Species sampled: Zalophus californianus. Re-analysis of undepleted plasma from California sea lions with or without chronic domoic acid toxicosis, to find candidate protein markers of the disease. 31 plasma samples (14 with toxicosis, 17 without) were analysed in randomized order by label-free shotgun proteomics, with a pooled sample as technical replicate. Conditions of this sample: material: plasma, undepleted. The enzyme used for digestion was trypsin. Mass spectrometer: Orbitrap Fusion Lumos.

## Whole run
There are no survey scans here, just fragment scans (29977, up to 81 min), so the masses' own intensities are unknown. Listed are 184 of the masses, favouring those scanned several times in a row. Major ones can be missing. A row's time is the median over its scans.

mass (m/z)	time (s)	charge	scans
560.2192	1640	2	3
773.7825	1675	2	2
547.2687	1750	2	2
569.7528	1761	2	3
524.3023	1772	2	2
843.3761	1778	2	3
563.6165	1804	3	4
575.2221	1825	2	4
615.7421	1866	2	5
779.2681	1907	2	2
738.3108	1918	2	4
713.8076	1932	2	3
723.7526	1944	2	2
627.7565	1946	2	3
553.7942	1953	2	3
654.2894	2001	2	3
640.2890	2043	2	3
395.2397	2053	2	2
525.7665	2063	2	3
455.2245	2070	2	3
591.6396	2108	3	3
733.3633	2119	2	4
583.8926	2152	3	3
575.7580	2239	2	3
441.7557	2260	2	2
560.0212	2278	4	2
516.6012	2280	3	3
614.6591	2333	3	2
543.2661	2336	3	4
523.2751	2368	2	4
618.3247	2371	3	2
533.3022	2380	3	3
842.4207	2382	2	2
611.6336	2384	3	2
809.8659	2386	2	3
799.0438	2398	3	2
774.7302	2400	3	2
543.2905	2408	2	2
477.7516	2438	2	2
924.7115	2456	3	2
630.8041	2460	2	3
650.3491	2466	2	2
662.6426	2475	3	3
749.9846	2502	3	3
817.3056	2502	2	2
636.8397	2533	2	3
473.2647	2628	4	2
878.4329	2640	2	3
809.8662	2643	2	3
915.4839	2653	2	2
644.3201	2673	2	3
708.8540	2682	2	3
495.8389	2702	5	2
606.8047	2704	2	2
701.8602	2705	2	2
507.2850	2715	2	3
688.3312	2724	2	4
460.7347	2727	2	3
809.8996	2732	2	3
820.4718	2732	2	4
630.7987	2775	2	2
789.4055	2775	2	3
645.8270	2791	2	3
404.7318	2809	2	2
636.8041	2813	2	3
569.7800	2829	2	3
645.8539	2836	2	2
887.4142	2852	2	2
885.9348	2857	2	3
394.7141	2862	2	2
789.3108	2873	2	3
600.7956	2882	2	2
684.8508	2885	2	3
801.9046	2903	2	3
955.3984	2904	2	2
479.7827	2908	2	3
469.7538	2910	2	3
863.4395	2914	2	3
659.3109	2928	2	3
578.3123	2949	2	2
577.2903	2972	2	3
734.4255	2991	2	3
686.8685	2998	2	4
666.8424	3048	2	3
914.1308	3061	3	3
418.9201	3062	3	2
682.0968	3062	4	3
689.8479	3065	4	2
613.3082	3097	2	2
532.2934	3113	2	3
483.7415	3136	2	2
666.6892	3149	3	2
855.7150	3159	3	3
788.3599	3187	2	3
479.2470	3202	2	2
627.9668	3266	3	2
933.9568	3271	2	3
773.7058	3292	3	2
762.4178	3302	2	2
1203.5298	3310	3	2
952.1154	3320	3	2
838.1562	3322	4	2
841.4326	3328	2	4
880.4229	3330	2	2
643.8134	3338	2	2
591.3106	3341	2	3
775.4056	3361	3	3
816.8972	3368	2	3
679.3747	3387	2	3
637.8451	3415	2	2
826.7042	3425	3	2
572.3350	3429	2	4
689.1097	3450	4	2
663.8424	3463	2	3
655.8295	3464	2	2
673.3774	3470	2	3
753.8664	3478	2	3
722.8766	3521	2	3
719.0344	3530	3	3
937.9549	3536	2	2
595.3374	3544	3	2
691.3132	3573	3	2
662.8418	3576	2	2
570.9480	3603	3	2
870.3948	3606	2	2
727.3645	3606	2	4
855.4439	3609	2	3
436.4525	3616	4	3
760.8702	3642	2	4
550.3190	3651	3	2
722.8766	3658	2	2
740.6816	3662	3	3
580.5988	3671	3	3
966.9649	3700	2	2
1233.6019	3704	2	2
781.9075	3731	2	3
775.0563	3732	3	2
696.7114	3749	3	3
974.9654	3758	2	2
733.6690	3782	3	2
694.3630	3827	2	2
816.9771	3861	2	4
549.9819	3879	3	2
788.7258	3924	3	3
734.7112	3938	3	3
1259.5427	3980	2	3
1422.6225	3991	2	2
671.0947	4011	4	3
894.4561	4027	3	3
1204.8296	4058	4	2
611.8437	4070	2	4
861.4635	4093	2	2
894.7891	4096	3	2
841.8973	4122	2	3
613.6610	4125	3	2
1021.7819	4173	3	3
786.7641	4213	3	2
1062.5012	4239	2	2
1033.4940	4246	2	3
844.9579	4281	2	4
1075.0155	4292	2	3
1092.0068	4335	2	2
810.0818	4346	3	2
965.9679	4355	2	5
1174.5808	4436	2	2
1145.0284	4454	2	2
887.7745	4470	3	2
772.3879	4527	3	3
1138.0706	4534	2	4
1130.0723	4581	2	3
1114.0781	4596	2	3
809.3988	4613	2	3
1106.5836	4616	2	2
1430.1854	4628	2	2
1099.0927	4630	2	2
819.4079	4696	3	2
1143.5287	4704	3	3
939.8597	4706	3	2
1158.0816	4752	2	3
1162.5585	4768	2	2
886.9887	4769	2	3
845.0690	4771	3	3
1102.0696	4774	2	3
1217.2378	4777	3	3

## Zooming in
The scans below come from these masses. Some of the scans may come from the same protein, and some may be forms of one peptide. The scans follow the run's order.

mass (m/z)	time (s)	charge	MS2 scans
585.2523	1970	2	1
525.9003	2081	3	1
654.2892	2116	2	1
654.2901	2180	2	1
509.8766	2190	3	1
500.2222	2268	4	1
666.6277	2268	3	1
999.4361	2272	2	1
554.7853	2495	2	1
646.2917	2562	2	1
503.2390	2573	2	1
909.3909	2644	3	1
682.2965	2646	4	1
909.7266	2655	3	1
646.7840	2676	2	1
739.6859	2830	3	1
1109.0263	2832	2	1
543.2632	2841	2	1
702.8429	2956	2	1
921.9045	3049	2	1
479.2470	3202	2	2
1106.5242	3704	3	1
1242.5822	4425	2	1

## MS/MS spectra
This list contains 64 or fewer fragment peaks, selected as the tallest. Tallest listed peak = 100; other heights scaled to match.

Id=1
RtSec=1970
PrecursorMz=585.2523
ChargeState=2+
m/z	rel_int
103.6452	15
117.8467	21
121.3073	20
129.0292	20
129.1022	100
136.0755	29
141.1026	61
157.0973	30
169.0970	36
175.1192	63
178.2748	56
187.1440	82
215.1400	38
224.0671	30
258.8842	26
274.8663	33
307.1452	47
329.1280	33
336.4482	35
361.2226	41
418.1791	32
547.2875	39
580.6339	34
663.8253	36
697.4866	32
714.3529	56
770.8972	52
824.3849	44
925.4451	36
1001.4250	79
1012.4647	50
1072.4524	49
Peptide call: PAC[+57.0215]YEIEC[+57.0215]K, 98%
Peak identities:
129.1022,y1-H2O
1001.4250,y7
141.1026,a2
1072.4524,y8
307.1452,y2
169.0970,b2
329.1280,b3
418.1791,y3-H2O
136.0755,Y immonium

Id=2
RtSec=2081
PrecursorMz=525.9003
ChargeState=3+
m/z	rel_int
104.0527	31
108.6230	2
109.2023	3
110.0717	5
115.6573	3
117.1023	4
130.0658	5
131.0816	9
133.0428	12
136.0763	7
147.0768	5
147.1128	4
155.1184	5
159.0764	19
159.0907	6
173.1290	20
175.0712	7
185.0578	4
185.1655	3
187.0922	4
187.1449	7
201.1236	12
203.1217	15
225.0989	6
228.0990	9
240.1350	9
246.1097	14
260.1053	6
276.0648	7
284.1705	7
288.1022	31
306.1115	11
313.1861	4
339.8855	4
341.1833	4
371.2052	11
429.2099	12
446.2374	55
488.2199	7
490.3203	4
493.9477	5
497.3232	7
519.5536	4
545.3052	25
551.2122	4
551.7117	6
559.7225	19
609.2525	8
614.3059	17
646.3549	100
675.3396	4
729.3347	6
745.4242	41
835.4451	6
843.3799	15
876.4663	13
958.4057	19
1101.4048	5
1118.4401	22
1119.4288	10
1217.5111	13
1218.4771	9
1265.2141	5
Peptide call: TGSIVC[+57.0215]DNDGWSHK, 99%
Peak identities:
1118.4401,y9
958.4057,y8
559.7225,y9++
159.0764,b2
614.3059,y5
843.3799,y7
246.1097,b3
1217.5111,y10
133.0428,C(cam) immonium
371.2052,y3
228.0990,b3-H2O
131.0816,a2
609.2525,y10++
488.2199,int(IVC[+57.0215]D)
284.1705,y2
729.3347,y6
159.0907,W immonium
551.7117,y9-NH3++ isotope
1101.4048,y9-NH3
110.0717,H immonium
147.1128,y1
551.2122,y9-NH3++
341.1833,b4-H2O

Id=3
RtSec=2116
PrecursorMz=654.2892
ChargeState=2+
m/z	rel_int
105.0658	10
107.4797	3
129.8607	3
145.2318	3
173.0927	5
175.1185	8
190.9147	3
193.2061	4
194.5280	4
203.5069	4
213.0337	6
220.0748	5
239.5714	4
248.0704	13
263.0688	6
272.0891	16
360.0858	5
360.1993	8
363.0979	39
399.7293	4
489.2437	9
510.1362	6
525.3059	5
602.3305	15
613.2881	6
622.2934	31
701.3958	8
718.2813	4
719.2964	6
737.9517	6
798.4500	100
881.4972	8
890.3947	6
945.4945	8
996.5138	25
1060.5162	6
Peptide call: SC[+57.0215]DM[+15.9949]PVLENAR, 99%
Peak identities:
798.4500,y7
363.0979,b3
622.2934,precursor-CH4SO++
996.5138,y9-CH4SO
602.3305,y5
248.0704,b2
489.2437,y4
175.1185,y1
360.1993,y3
701.3958,y6
945.4945,y8
263.0688,int(DM[+15.9949])
510.1362,b4
1060.5162,y9
220.0748,a2
399.7293,y7++

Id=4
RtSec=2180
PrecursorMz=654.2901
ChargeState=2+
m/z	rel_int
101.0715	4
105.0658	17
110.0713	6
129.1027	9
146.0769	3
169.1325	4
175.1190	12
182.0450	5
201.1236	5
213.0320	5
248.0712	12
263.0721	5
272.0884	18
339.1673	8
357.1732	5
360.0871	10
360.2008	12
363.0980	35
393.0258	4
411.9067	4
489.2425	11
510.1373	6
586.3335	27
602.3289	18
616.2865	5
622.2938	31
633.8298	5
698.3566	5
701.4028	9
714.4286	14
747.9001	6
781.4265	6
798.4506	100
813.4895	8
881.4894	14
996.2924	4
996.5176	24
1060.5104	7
The same precursor as scan 3. Shared peaks include that scan's b4, y1, y3, y4, y5, y6, y7 and y9.
Peptide call: SC[+57.0215]DM[+15.9949]PVLENAR, 99%
Peak identities:
798.4506,y7
363.0980,b3
622.2938,precursor-CH4SO++
996.5176,y9-CH4SO
602.3289,y5
881.4894,y8-CH4SO
248.0712,b2
360.2008,y3
175.1190,y1
489.2425,y4
701.4028,y6
1060.5104,y9
781.4265,y7-NH3
510.1373,b4
263.0721,int(DM[+15.9949])

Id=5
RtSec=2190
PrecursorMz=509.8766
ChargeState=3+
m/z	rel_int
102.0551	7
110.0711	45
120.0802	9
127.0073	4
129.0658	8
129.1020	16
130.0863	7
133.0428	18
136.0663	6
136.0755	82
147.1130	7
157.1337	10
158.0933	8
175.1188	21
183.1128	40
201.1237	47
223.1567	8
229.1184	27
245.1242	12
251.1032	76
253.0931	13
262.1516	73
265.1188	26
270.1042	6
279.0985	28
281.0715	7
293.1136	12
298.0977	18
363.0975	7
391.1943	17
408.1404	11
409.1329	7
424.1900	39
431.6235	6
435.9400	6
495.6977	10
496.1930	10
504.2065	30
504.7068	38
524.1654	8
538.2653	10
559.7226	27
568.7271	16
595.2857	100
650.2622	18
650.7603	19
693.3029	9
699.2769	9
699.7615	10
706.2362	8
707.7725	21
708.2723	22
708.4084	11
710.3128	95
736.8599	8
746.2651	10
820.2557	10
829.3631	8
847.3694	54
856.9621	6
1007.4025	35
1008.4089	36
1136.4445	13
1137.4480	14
Peptide call: LDYEC[+57.0215]HDGFESR, 99%
Peak identities:
595.2857,y5
710.3128,y6
136.0755,Y immonium
251.1032,int(DY-CO)
262.1516,y2
847.3694,y7
201.1237,a2
110.0711,H immonium
424.1900,y7++
504.7068,y8++ isotope
1008.4089,y8 isotope
1007.4025,y8
504.2065,y8++
279.0985,int(DY)
229.1184,b2
559.7226,y9-H2O++
265.1188,int(YE-CO)
708.2723,y11++ isotope
175.1188,y1
707.7725,y11++
650.7603,y10++ isotope
133.0428,C(cam) immonium
298.0977,int(C[+57.0215]H)
650.2622,y10++
391.1943,y3
568.7271,y9++
1137.4480,y9 isotope
253.0931,int(HD)
1136.4445,y9
293.1136,int(YE)
245.1242,y2-NH3
408.1404,int(DYE)
538.2653,y4
495.6977,y8-NH3++
120.0802,F immonium
158.0933,y1-NH3
829.3631,y7-H2O
102.0551,E immonium
270.1042,int(C[+57.0215]H-CO)

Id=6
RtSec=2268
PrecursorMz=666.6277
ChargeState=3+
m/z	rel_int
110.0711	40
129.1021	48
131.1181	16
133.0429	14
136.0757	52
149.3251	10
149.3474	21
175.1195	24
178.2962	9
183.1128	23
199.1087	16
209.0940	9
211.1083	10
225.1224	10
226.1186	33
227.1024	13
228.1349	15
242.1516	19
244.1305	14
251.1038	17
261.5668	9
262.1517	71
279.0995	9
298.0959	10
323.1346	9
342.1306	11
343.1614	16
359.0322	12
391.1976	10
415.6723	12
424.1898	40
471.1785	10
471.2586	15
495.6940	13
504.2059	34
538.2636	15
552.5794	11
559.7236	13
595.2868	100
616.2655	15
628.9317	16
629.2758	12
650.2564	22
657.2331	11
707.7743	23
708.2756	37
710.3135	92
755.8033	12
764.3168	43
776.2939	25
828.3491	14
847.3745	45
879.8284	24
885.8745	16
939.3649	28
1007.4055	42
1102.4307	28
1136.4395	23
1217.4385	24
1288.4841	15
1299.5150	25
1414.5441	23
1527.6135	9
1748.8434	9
Compared with scan 5, this peptide measures about 470.25 Da heavier. The peaks in common include scan 5's y6, y7, y7++, y8, y8++, y9, y10++ and y11++.
Peptide call: LNDKLDYEC[+57.0215]HDGFESR, 99%
Peak identities:
595.2868,y5
710.3135,y6
262.1517,y2
136.0757,Y immonium
847.3745,y7
764.3168,y12++
1007.4055,y8
424.1898,y7++
110.0711,H immonium
708.2756,y11++ isotope
504.2059,y8++
1299.5150,y10
175.1195,y1
1136.4395,y9
707.7743,y11++
1414.5441,y11
650.2564,y10++
251.1038,int(DY-CO)
628.9317,y15+++
885.8745,y14++
343.1614,b3
471.2586,b4
538.2636,y4
228.1349,b2
244.1305,int(DK)
133.0429,C(cam) immonium
559.7236,y9-H2O++
495.6940,y8-NH3++
415.6723,y7-NH3++
755.8033,y12-NH3++
552.5794,y13+++
298.0959,int(C[+57.0215]H)
391.1976,y3
211.1083,b2-NH3
1527.6135,y12
279.0995,int(DY)

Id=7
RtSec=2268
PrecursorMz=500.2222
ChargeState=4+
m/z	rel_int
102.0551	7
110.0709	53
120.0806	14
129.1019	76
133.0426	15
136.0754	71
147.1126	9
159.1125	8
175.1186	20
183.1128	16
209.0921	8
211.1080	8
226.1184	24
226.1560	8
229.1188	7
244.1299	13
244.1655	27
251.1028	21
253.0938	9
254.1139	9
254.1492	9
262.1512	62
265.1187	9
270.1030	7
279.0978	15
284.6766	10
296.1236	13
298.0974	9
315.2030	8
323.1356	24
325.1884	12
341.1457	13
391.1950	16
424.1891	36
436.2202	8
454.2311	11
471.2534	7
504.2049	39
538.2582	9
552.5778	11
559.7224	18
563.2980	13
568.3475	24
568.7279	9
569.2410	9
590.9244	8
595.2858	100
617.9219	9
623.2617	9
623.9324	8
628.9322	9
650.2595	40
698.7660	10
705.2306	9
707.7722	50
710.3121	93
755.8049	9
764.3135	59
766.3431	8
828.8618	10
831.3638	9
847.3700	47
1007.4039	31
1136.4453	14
The same neutral mass as scan 6, at another charge and at about the same time. The peaks in common include scan 6's y8, y8++, y9, y10++, y11++, y12++, y13+++ and y15+++.
Peptide call: LNDKLDYEC[+57.0215]HDGFESR, 99%
Peak identities:
595.2858,y5
710.3121,y6
136.0754,Y immonium
262.1512,y2
764.3135,y12++
110.0709,H immonium
707.7722,y11++
847.3700,y7
650.2595,y10++
504.2049,y8++
424.1891,y7++
1007.4039,y8
251.1028,int(DY-CO)
175.1186,y1
559.7224,y9-H2O++
391.1950,y3
279.0978,int(DY)
133.0426,C(cam) immonium
120.0806,F immonium
1136.4453,y9
244.1299,int(DK)
552.5778,y13+++
454.2311,b4-NH3
698.7660,y11-H2O++
298.0974,int(C[+57.0215]H)
568.7279,y9++
628.9322,y15+++
253.0938,int(HD)
755.8049,y12-NH3++
538.2582,y4
211.1080,b2-NH3
590.9244,y14+++
229.1188,int(LD)
270.1030,int(C[+57.0215]H-CO)
102.0551,E immonium
471.2534,b4

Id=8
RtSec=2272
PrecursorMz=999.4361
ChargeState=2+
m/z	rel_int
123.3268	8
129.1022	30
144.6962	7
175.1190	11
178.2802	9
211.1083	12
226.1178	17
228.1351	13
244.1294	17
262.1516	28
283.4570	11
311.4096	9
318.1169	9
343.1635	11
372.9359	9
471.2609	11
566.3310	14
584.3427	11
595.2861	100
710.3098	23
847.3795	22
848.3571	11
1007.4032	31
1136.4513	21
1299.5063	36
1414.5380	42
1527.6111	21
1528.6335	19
Same neutral mass as scan 7, in a different charge state and at about the same time. Shared peaks include that scan's b4, y1, y2, y5, y6, y7, y8 and y9.
Peptide call: LNDKLDYEC[+57.0215]HDGFESR, 99%
Peak identities:
595.2861,y5
1414.5380,y11
1299.5063,y10
1007.4032,y8
262.1516,y2
710.3098,y6
847.3795,y7
1527.6111,y12
1136.4513,y9
244.1294,int(DK)
566.3310,b5-H2O
228.1351,b2
211.1083,b2-NH3
175.1190,y1
343.1635,b3
584.3427,b5
471.2609,b4

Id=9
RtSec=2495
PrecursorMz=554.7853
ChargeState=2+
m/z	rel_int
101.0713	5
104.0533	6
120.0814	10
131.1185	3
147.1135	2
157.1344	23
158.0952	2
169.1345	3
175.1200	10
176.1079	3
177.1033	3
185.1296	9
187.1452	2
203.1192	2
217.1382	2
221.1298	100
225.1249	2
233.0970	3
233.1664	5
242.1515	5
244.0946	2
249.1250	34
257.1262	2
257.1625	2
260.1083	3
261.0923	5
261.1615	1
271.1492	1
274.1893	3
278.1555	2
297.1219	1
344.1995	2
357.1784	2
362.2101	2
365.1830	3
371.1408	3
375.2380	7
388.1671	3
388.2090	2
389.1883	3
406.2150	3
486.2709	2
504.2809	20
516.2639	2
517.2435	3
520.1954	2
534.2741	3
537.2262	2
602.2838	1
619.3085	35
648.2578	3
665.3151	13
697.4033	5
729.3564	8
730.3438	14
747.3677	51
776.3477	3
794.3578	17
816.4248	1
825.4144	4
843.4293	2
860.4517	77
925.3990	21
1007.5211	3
Peptide call: TFLQDETVR, 99%
Peak identities:
221.1298,a2
860.4517,y7
747.3677,y6
619.3085,y5
249.1250,b2
504.2809,y4
730.3438,y6-NH3
120.0814,F immonium
175.1200,y1
729.3564,y6-H2O
375.2380,y3
233.1664,int(FL-CO)
101.0713,Q immonium
242.1515,int(LQ)
365.1830,y6-H2O++
1007.5211,y8
274.1893,y2
362.2101,b3
843.4293,y7-NH3
357.1784,int(LQD)
344.1995,b3-H2O
158.0952,y1-NH3
244.0946,int(QD)
257.1625,y2-NH3
486.2709,y4-H2O
261.1615,int(FL)
602.2838,y5-NH3

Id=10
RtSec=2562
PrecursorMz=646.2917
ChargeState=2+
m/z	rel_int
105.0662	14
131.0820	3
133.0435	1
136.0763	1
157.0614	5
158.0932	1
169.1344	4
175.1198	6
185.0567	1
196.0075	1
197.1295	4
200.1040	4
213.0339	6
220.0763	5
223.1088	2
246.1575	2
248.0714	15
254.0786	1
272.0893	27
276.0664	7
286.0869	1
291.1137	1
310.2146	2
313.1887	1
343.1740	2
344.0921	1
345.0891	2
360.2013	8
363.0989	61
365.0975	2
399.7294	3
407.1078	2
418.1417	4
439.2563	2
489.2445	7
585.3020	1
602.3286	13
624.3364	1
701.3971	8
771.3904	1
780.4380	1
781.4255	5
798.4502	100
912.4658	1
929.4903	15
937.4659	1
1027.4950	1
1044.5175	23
Against scan 3, the neutral mass is about 16.00 Da lighter. Shared peaks include scan 3's b3, y1, y3, y4, y5, y6, y7 and y7++. Shifted by that mass: that scan's y8 to 929.4903, y9 to 1044.5175.
Peptide call: SC[+57.0215]DMPVLENAR, 99%
Peak identities:
798.4502,y7
363.0989,b3
1044.5175,y9
929.4903,y8
248.0714,b2
602.3286,y5
360.2013,y3
701.3971,y6
489.2445,y4
276.0664,int(C[+57.0215]D)
175.1198,y1
781.4255,y7-NH3
220.0763,a2
197.1295,int(PV)
169.1344,int(PV-CO)
399.7294,y7++
439.2563,int(PVLE)
246.1575,y2
343.1740,y3-NH3
310.2146,int(PVL)
407.1078,int(C[+57.0215]DM)
345.0891,b3-H2O
585.3020,y5-NH3
1027.4950,y9-NH3
158.0932,y1-NH3
780.4380,y7-H2O
133.0435,C(cam) immonium
912.4658,y8-NH3
624.3364,int(PVLENA)

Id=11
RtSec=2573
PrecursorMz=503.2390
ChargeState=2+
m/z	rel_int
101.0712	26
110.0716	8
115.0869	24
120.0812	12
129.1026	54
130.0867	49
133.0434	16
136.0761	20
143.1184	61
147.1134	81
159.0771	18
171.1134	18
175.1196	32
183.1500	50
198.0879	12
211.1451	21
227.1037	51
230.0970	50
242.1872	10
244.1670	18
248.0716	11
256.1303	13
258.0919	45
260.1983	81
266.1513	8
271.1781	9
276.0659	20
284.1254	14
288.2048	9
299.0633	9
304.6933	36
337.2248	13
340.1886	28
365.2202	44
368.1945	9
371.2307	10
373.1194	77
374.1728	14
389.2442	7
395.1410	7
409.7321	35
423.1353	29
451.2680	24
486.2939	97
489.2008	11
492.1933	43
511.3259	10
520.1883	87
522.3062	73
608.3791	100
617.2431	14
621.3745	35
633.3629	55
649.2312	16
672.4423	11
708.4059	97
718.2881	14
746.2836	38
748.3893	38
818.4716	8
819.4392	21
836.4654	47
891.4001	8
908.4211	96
Peptide call: PC[+57.0215]DFPEIK, 99%
Peak identities:
486.2939,y4
908.4211,y7
520.1883,b4
260.1983,y2
147.1134,y1
373.1194,b3
633.3629,y5
129.1026,y1-H2O
227.1037,int(PE)
230.0970,a2
130.0867,y1-NH3
258.0919,b2
492.1933,a4
748.3893,y6
746.2836,b6
423.1353,int(C[+57.0215]DF)
340.1886,int(PEI)
276.0659,int(C[+57.0215]D)
133.0434,C(cam) immonium
374.1728,int(FPE)
718.2881,a6
617.2431,b5
120.0812,F immonium
248.0716,int(C[+57.0215]D-CO)
489.2008,int(DFPE)
242.1872,y2-H2O
371.2307,y3-H2O
891.4001,y7-NH3
389.2442,y3

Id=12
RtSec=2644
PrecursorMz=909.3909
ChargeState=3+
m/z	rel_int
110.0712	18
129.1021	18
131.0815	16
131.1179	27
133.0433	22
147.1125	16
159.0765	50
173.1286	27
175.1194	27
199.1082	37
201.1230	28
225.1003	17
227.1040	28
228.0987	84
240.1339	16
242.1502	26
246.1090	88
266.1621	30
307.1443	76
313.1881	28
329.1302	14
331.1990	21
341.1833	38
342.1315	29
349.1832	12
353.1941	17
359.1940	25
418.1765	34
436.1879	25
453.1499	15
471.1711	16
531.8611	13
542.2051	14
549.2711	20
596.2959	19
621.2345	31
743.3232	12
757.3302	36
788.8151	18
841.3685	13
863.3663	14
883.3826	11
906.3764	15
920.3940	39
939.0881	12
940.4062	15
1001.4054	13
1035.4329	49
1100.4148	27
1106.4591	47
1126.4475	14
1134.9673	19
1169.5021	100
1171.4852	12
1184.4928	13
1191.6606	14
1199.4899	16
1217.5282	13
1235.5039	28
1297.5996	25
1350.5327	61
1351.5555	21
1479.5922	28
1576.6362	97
Against scan 2, this peptide measures about 1150.47 Da heavier. Recurring here: that scan's b2, b3 and y1. Shifted by that mass, divided by the ion's charge: scan 2's y9++ to 1134.9673 (y18++ here), y10++ to 1184.4928 (y19++ here).
Peptide call: TGSIVC[+57.0215]DNDGWSHKPAC[+57.0215]YEIEC[+57.0215]K, 99%
Peak identities:
1169.5021,y9
246.1090,b3
228.0987,b3-H2O
307.1443,y2
159.0765,b2
341.1833,b4-H2O
418.1765,y3-H2O
621.2345,int(PAC[+57.0215]YE)
436.1879,y3
1297.5996,y10
359.1940,b4
133.0433,C(cam) immonium
331.1990,a4
549.2711,y4
1134.9673,y18++
129.1021,y1-H2O
110.0712,H immonium
353.1941,int(SHK)
147.1125,y1
131.0815,a2
940.4062,y15++
329.1302,int(PAC[+57.0215])
1126.4475,y18-NH3++
1184.4928,y19++
1001.4054,y7
841.3685,y6

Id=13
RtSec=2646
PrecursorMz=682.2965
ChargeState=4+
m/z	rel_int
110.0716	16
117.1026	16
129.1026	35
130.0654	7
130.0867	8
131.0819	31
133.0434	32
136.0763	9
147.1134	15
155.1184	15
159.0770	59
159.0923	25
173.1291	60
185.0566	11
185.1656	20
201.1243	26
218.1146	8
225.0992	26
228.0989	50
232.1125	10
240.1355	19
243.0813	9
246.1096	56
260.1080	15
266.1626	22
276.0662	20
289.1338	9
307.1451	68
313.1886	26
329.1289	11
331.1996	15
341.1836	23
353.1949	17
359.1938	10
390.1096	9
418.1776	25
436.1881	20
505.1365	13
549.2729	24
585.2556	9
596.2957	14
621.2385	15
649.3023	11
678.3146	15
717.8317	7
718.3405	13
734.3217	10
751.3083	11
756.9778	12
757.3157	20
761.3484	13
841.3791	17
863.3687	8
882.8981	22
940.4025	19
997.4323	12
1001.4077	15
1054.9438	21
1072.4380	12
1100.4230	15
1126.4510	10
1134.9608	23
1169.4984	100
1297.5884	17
The same neutral mass as scan 12, in a different charge state and at about the same time. Shared peaks include that scan's y2, y3, y4, y6, y7, y9, y10 and y18++.
Peptide call: TGSIVC[+57.0215]DNDGWSHKPAC[+57.0215]YEIEC[+57.0215]K, 99%
Peak identities:
1169.4984,y9
307.1451,y2
173.1291,int(SI-CO)
159.0770,b2
246.1096,b3
228.0989,b3-H2O
129.1026,y1-H2O
133.0434,C(cam) immonium
131.0819,a2
201.1243,int(SI)
225.0992,int(SH)
418.1776,y3-H2O
159.0923,W immonium
549.2729,y4
341.1836,b4-H2O
1134.9608,y18++
266.1626,int(HK)
882.8981,y14++
1054.9438,y17++
436.1881,y3
276.0662,int(C[+57.0215]D)
757.3157,y18+++ isotope
841.3791,y6
1297.5884,y10
353.1949,int(SHK)
110.0716,H immonium
260.1080,int(VC[+57.0215])
678.3146,y5
147.1134,y1
331.1996,a4
621.2385,int(PAC[+57.0215]YE)
1001.4077,y7
505.1365,int(C[+57.0215]DND)
761.3484,y12++
1072.4380,y8
997.4323,y16++
756.9778,y18+++
649.3023,y10++
329.1289,int(PAC[+57.0215])
232.1125,int(VC[+57.0215]-CO)
734.3217,int(PAC[+57.0215]YEI)
1126.4510,y18-NH3++
359.1938,b4
390.1096,int(C[+57.0215]DN)
289.1338,y2-H2O
585.2556,y9++
136.0763,Y immonium
130.0867,y1-NH3
218.1146,a3
717.8317,y11++

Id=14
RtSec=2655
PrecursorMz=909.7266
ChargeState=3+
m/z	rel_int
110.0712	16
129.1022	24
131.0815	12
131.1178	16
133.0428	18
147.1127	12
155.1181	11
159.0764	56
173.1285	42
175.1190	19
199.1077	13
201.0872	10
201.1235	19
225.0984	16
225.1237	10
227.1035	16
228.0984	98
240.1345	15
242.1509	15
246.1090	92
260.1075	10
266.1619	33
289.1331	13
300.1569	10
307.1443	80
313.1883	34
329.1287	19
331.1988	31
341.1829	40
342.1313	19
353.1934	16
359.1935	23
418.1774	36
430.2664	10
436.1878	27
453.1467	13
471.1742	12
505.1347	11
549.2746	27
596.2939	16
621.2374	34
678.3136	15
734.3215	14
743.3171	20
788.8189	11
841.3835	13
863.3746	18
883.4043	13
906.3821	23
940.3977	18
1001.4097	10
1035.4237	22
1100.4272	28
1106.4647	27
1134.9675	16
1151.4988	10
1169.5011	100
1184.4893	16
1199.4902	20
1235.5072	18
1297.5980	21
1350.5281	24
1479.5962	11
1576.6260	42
Peptide call: TGSIVC[+57.0215]DNDGWSHKPAC[+57.0215]YEIEC[+57.0215]K isolated at M+1, 99%
Peak identities:
1169.5011,y9
228.0984,b3-H2O
246.1090,b3
307.1443,y2
159.0764,b2
173.1285,int(SI-CO)
341.1829,b4-H2O
418.1774,y3-H2O
621.2374,int(PAC[+57.0215]YE)
266.1619,int(HK)
331.1988,a4
436.1878,y3
549.2746,y4
129.1022,y1-H2O
359.1935,b4
1297.5980,y10
329.1287,int(PAC[+57.0215])
201.1235,int(SI)
863.3746,b16++
133.0428,C(cam) immonium
940.3977,y15++
1134.9675,y18++
353.1934,int(SHK)
110.0712,H immonium
1184.4893,y19++
225.0984,int(SH)
678.3136,y5
734.3215,int(PAC[+57.0215]YEI)
289.1331,y2-H2O
841.3835,y6
453.1467,int(C[+57.0215]YE)
147.1127,y1
131.0815,a2
505.1347,int(C[+57.0215]DND)
1001.4097,y7
260.1075,int(VC[+57.0215])
1151.4988,y9-H2O

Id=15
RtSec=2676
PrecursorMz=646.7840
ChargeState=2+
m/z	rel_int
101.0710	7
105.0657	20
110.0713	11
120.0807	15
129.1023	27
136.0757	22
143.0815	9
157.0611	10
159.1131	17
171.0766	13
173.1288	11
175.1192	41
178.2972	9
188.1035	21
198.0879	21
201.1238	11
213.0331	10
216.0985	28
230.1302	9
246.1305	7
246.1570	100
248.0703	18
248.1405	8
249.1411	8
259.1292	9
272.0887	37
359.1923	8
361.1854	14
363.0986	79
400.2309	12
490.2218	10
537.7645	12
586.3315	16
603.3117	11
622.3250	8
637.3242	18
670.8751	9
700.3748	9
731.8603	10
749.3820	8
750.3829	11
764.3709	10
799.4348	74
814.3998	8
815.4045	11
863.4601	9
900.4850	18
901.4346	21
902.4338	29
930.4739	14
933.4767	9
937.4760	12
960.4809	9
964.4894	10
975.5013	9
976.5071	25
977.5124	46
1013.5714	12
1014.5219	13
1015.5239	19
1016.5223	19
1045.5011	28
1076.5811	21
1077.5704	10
Against scan 10, this peptide measures about 0.98 Da heavier. Shared peaks include scan 10's b2, b3, y1 and y2. Shifted by that mass: scan 10's y3 to 361.1854, y4 to 490.2218, y5 to 603.3117, y7 to 799.4348, y8 to 930.4739.
Peptide call: SC[+57.0215]DMPVLEN[+0.9840]AR, 99%
Peak identities:
246.1570,y2
363.0986,b3
799.4348,y7
175.1192,y1
1045.5011,y9
248.0703,b2
361.1854,y3
930.4739,y8
603.3117,y5
490.2218,y4

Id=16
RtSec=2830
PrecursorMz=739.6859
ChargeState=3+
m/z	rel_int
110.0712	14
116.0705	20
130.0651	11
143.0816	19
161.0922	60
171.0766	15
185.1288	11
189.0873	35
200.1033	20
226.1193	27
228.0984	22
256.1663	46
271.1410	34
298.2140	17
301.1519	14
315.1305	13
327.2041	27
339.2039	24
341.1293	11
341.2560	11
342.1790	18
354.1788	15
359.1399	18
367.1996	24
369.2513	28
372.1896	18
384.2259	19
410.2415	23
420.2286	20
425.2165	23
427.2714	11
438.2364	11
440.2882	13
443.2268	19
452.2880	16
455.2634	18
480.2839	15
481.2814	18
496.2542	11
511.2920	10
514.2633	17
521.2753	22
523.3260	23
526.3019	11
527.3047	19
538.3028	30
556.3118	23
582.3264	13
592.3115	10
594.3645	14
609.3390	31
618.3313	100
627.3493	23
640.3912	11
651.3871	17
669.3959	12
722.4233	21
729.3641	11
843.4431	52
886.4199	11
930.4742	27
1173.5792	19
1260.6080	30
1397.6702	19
Peptide call: TSGSITC[+57.0215]LHSGWSPQPTC[+57.0215]IK, 99%
Peak identities:
618.3313,y5
161.0922,a2
843.4431,y7
189.0873,b2
1260.6080,y11
930.4742,y8
228.0984,b3-H2O
521.2753,y4
420.2286,y3
1173.5792,y10
1397.6702,y12
359.1399,int(PTC[+57.0215])
171.0766,b2-H2O
110.0712,H immonium
301.1519,y5-NH3++
315.1305,b4-H2O
729.3641,y6-NH3
341.1293,int(PTC[+57.0215]-H2O)
886.4199,y15++

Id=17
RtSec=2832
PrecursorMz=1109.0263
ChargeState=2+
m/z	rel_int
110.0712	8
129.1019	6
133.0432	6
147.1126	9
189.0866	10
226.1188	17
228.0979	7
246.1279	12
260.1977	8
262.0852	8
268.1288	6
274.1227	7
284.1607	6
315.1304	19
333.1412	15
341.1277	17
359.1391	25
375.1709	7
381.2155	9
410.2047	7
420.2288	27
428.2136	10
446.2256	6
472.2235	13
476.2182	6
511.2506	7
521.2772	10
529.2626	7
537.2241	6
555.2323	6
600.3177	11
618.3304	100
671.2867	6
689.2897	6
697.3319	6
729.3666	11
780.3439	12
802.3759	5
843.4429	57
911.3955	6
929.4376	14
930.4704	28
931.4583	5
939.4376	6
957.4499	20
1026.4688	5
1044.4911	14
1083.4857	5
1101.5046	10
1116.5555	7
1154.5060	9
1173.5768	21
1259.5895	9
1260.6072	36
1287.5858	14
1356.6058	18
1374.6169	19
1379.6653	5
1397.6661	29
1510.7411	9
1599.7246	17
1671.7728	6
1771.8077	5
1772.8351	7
Same neutral mass as scan 16, in a different charge state and at about the same time. Shared peaks include that scan's y3, y4, y5, y7, y8, y10, y11 and y12.
Peptide call: TSGSITC[+57.0215]LHSGWSPQPTC[+57.0215]IK, 99%
Peak identities:
618.3304,y5
843.4429,y7
1260.6072,y11
1397.6661,y12
930.4704,y8
420.2288,y3
359.1391,int(PTC[+57.0215])
1173.5768,y10
957.4499,b9
315.1304,b4-H2O
1374.6169,b13
1356.6058,b13-H2O
341.1277,int(PTC[+57.0215]-H2O)
226.1188,int(PQ)
1599.7246,b15
333.1412,b4
1287.5858,b12
472.2235,int(PTC[+57.0215]I)
246.1279,int(C[+57.0215]L-CO)
729.3666,y6-NH3
600.3177,y5-H2O
428.2136,b5-H2O
521.2772,y4
1101.5046,b11
189.0866,b2
1259.5895,a12
147.1126,y1
1510.7411,y13
262.0852,int(TC[+57.0215])
110.0712,H immonium
260.1977,y2
274.1227,int(C[+57.0215]L)
410.2047,int(SPQP)
228.0979,b3-H2O
375.1709,int(ITC[+57.0215])
1116.5555,y9
529.2626,b6-H2O
689.2897,b7-H2O
446.2256,b5
697.3319,int(PQPTC[+57.0215]I)
939.4376,b9-H2O
129.1019,y1-H2O
133.0432,C(cam) immonium
1026.4688,b10-H2O
802.3759,b8-H2O
1379.6653,y12-H2O
1083.4857,b11-H2O

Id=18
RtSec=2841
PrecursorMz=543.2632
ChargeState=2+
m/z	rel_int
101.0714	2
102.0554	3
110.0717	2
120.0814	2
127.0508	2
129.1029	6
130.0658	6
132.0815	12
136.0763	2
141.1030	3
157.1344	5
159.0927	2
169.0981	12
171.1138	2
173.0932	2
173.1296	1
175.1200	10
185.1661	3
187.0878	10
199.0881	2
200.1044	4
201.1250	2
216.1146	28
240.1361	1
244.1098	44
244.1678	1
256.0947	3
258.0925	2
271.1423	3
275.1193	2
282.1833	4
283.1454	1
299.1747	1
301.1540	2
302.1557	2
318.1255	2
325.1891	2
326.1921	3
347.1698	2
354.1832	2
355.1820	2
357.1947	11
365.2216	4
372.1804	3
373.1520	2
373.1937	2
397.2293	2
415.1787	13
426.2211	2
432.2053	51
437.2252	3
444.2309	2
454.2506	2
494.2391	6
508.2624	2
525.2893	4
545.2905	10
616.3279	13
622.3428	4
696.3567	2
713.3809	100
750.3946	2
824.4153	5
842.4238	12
Peptide call: GWEPAIPC[+57.0215]R, 99%
Peak identities:
713.3809,y6
432.2053,y3
244.1098,b2
216.1146,a2
616.3279,y5
415.1787,y3-NH3
169.0981,int(PA)
842.4238,y7
357.1947,y6++
175.1200,y1
545.2905,y4
824.4153,y7-H2O
282.1833,int(PAI)
141.1030,int(PA-CO)
102.0554,E immonium
696.3567,y6-NH3
159.0927,W immonium
373.1520,b3
258.0925,int(PC[+57.0215])
318.1255,y2-NH3

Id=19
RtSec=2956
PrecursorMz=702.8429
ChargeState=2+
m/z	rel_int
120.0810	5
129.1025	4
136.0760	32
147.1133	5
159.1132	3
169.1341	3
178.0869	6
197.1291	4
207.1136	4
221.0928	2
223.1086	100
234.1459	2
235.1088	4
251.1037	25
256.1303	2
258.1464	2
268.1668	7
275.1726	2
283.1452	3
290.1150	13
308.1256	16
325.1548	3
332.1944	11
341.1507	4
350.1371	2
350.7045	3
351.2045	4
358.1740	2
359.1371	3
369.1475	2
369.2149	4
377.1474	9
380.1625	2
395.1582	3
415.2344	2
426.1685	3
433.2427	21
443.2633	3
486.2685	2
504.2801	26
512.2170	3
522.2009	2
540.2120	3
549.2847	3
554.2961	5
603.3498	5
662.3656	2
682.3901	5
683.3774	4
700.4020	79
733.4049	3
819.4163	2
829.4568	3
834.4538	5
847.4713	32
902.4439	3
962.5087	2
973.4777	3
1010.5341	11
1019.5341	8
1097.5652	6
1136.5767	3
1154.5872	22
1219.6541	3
Peptide call: SYGSYFPVATGQK, 99%
Peak identities:
223.1086,a2
700.4020,y7
136.0760,Y immonium
847.4713,y8
504.2801,y5
251.1037,b2
1154.5872,y11
433.2427,y4
308.1256,b3
290.1150,b3-H2O
332.1944,y3
1010.5341,y9
377.1474,b4-H2O
268.1668,int(PVA)
1097.5652,y10
554.2961,int(PVATGQ)
120.0810,F immonium
603.3498,y6
682.3901,y7-H2O
147.1133,y1
197.1291,int(PV)
683.3774,y7-NH3
129.1025,y1-H2O
369.2149,int(PVAT)
395.1582,b4
350.7045,y7++
169.1341,int(PV-CO)
540.2120,b5-H2O
1136.5767,y11-H2O
829.4568,y8-H2O
549.2847,y10++
258.1464,y2-NH3
486.2685,y5-H2O
358.1740,int(ATGQ)
415.2344,y4-H2O
221.0928,int(YG)
275.1726,y2

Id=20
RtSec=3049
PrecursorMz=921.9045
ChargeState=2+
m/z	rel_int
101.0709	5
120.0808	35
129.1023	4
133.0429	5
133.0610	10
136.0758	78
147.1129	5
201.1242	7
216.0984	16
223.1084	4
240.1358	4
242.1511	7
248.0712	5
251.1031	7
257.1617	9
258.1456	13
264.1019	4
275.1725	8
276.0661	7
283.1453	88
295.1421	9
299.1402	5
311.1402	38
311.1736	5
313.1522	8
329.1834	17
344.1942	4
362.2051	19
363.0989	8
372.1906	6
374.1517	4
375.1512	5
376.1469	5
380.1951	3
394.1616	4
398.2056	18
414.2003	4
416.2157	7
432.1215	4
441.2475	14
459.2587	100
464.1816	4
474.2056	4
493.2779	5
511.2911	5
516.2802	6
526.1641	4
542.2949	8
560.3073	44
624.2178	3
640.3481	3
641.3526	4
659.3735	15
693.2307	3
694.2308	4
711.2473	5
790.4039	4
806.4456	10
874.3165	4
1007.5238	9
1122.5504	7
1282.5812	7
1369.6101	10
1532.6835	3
Peptide call: FYYSC[+57.0215]DSNFVTPSQK, 99%
Peak identities:
459.2587,y4
283.1453,a2
136.0758,Y immonium
560.3073,y5
311.1402,b2
120.0808,F immonium
362.2051,y3
216.0984,int(SQ)
659.3735,y6
441.2475,y4-H2O
258.1456,y2-NH3
1369.6101,y12
806.4456,y7
295.1421,int(PSQ-H2O)
1007.5238,y9
257.1617,y2-H2O
275.1725,y2
363.0989,int(SC[+57.0215]D)
542.2949,y5-H2O
313.1522,int(PSQ)
276.0661,int(C[+57.0215]D)
1122.5504,y10
251.1031,int(YS)
1282.5812,y11
201.1242,int(VT)
248.0712,int(SC[+57.0215])
101.0709,Q immonium
133.0429,C(cam) immonium
147.1129,y1
223.1084,int(YS-CO)
474.2056,b3
526.1641,int(YSC[+57.0215]D)
414.2003,int(TPSQ)
344.1942,y3-H2O
464.1816,int(DSNF)
129.1023,y1-H2O
1532.6835,y13

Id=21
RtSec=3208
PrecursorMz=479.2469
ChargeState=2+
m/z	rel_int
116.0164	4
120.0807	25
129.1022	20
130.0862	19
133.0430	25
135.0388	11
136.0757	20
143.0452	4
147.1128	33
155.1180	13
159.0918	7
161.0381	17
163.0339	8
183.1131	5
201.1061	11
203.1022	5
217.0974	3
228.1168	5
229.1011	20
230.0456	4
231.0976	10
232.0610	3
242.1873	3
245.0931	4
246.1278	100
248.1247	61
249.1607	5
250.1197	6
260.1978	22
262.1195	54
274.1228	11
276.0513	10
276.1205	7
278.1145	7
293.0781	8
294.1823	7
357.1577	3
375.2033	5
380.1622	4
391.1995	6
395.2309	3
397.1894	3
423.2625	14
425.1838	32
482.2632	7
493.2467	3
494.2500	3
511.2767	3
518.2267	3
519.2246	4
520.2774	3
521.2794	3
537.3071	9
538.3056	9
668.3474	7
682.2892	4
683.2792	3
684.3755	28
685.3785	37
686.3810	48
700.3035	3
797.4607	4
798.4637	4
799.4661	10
Peptide call: C[+57.0215]IFNYLK, 99%
Peak identities:
246.1278,a2
147.1128,y1
425.1838,int(FNY)
684.3755,y5
133.0430,a1
120.0807,F immonium
260.1978,y2
129.1022,y1-H2O
136.0757,Y immonium
130.0862,y1-NH3
423.2625,y3
274.1228,b2
537.3071,y4
391.1995,int(NYL)
375.2033,int(IFN)
798.4637,y6 isotope
797.4607,y6
242.1873,y2-H2O
520.2774,y4-NH3

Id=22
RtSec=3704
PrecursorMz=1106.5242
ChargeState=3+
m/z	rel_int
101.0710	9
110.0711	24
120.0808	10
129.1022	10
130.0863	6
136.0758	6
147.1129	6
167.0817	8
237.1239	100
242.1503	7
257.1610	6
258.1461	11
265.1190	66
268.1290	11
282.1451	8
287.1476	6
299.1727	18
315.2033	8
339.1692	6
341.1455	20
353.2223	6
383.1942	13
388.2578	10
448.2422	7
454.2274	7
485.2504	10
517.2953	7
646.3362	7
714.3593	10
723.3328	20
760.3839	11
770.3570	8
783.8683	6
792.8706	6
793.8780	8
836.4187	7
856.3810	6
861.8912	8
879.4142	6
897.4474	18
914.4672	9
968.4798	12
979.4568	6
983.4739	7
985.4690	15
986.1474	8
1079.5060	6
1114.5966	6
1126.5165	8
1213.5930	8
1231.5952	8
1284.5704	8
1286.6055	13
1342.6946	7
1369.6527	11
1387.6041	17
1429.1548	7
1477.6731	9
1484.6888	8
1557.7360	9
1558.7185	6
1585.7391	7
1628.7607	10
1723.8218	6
Peptide call: unknown
Seems to contain ions of: TYVPPSTPQDLFTFHTDLC[+57.0215]QAHNEELQK (3+), giving y1 147.1129, b2 265.1190, y3 388.2578, y4 517.2953, y5 646.3362, y6 760.3839, y7 897.4474, y8 968.4798, y11 1369.6527, y12 1484.6888

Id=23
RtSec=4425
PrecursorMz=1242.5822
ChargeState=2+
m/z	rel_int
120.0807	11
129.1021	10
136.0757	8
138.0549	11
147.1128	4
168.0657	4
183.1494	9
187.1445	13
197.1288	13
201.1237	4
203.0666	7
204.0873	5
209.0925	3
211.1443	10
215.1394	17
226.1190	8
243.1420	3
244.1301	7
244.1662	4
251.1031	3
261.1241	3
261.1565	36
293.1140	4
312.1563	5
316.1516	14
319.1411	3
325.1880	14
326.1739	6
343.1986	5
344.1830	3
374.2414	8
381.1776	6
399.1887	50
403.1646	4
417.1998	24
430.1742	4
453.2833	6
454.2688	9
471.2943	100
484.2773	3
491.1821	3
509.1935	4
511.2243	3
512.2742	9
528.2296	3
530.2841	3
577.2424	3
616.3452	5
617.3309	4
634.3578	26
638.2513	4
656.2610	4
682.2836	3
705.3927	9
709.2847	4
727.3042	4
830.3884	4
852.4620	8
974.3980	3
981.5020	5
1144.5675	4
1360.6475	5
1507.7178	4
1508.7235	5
Peptide call: SDITIENGFFSEYEFAYPLNK, 99%
Peak identities:
471.2943,y4
399.1887,b4-H2O
261.1565,y2
634.3578,y5
417.1998,b4
215.1394,int(IT)
316.1516,b3
325.1880,int(PLN)
187.1445,int(IT-CO)
197.1288,int(IT-H2O)
120.0807,F immonium
211.1443,int(PL)
129.1021,y1-H2O
705.3927,y6
512.2742,b5-H2O
454.2688,y4-NH3
183.1494,int(PL-CO)
136.0757,Y immonium
852.4620,y7
374.2414,y3
244.1301,y2-NH3
203.0666,b2
453.2833,y4-H2O
326.1739,int(TIE-H2O)
1360.6475,y11
981.5020,y8
1508.7235,y12 isotope
1144.5675,y9
147.1128,y1
1507.7178,y12
617.3309,y5-NH3
830.3884,b8
293.1140,int(EY)
530.2841,b5
319.1411,int(NGF)
261.1241,int(YP)
511.2243,int(FFSE)
344.1830,int(TIE)

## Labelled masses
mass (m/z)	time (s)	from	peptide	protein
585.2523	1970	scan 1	PAC[+57.0215]YEIEC[+57.0215]K	CFH
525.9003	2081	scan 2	TGSIVC[+57.0215]DNDGWSHK	CFH
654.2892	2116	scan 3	SC[+57.0215]DM[+15.9949]PVLENAR	CFH
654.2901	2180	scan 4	SC[+57.0215]DM[+15.9949]PVLENAR	CFH
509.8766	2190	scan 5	LDYEC[+57.0215]HDGFESR	CFH
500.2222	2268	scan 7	LNDKLDYEC[+57.0215]HDGFESR	CFH
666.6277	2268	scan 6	LNDKLDYEC[+57.0215]HDGFESR	CFH
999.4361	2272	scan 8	LNDKLDYEC[+57.0215]HDGFESR	CFH
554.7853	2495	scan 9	TFLQDETVR	CFH
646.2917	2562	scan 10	SC[+57.0215]DMPVLENAR	CFH
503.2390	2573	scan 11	PC[+57.0215]DFPEIK	CFH
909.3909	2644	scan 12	TGSIVC[+57.0215]DNDGWSHKPAC[+57.0215]YEIEC[+57.0215]K	CFH
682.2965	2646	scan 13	TGSIVC[+57.0215]DNDGWSHKPAC[+57.0215]YEIEC[+57.0215]K	CFH
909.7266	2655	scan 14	TGSIVC[+57.0215]DNDGWSHKPAC[+57.0215]YEIEC[+57.0215]K isolated at M+1	CFH
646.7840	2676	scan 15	SC[+57.0215]DMPVLEN[+0.9840]AR	CFH
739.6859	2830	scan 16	TSGSITC[+57.0215]LHSGWSPQPTC[+57.0215]IK	CFH
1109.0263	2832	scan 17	TSGSITC[+57.0215]LHSGWSPQPTC[+57.0215]IK	CFH
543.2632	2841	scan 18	GWEPAIPC[+57.0215]R	CFH
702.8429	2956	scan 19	SYGSYFPVATGQK	CFH
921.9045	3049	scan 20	FYYSC[+57.0215]DSNFVTPSQK	CFH
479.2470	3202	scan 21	C[+57.0215]IFNYLK	CFH
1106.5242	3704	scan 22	unlabelled	-
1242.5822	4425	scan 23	SDITIENGFFSEYEFAYPLNK	CFH

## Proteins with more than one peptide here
- Scans 1, 2, 3, 4, 5, 6, 7, 8, 9, 10, 11, 12, 13, 14, 15, 16, 17, 18, 19, 20, 21 and 23: 14 peptides of Complement factor H isoform X2 (CFH, A0A6P9EY91). These scans cover residues 22-29, 38-65, 76-84, 87-93, 103-111, 149-169, 186-216, 226-241 and 245-267 of its 937 residues.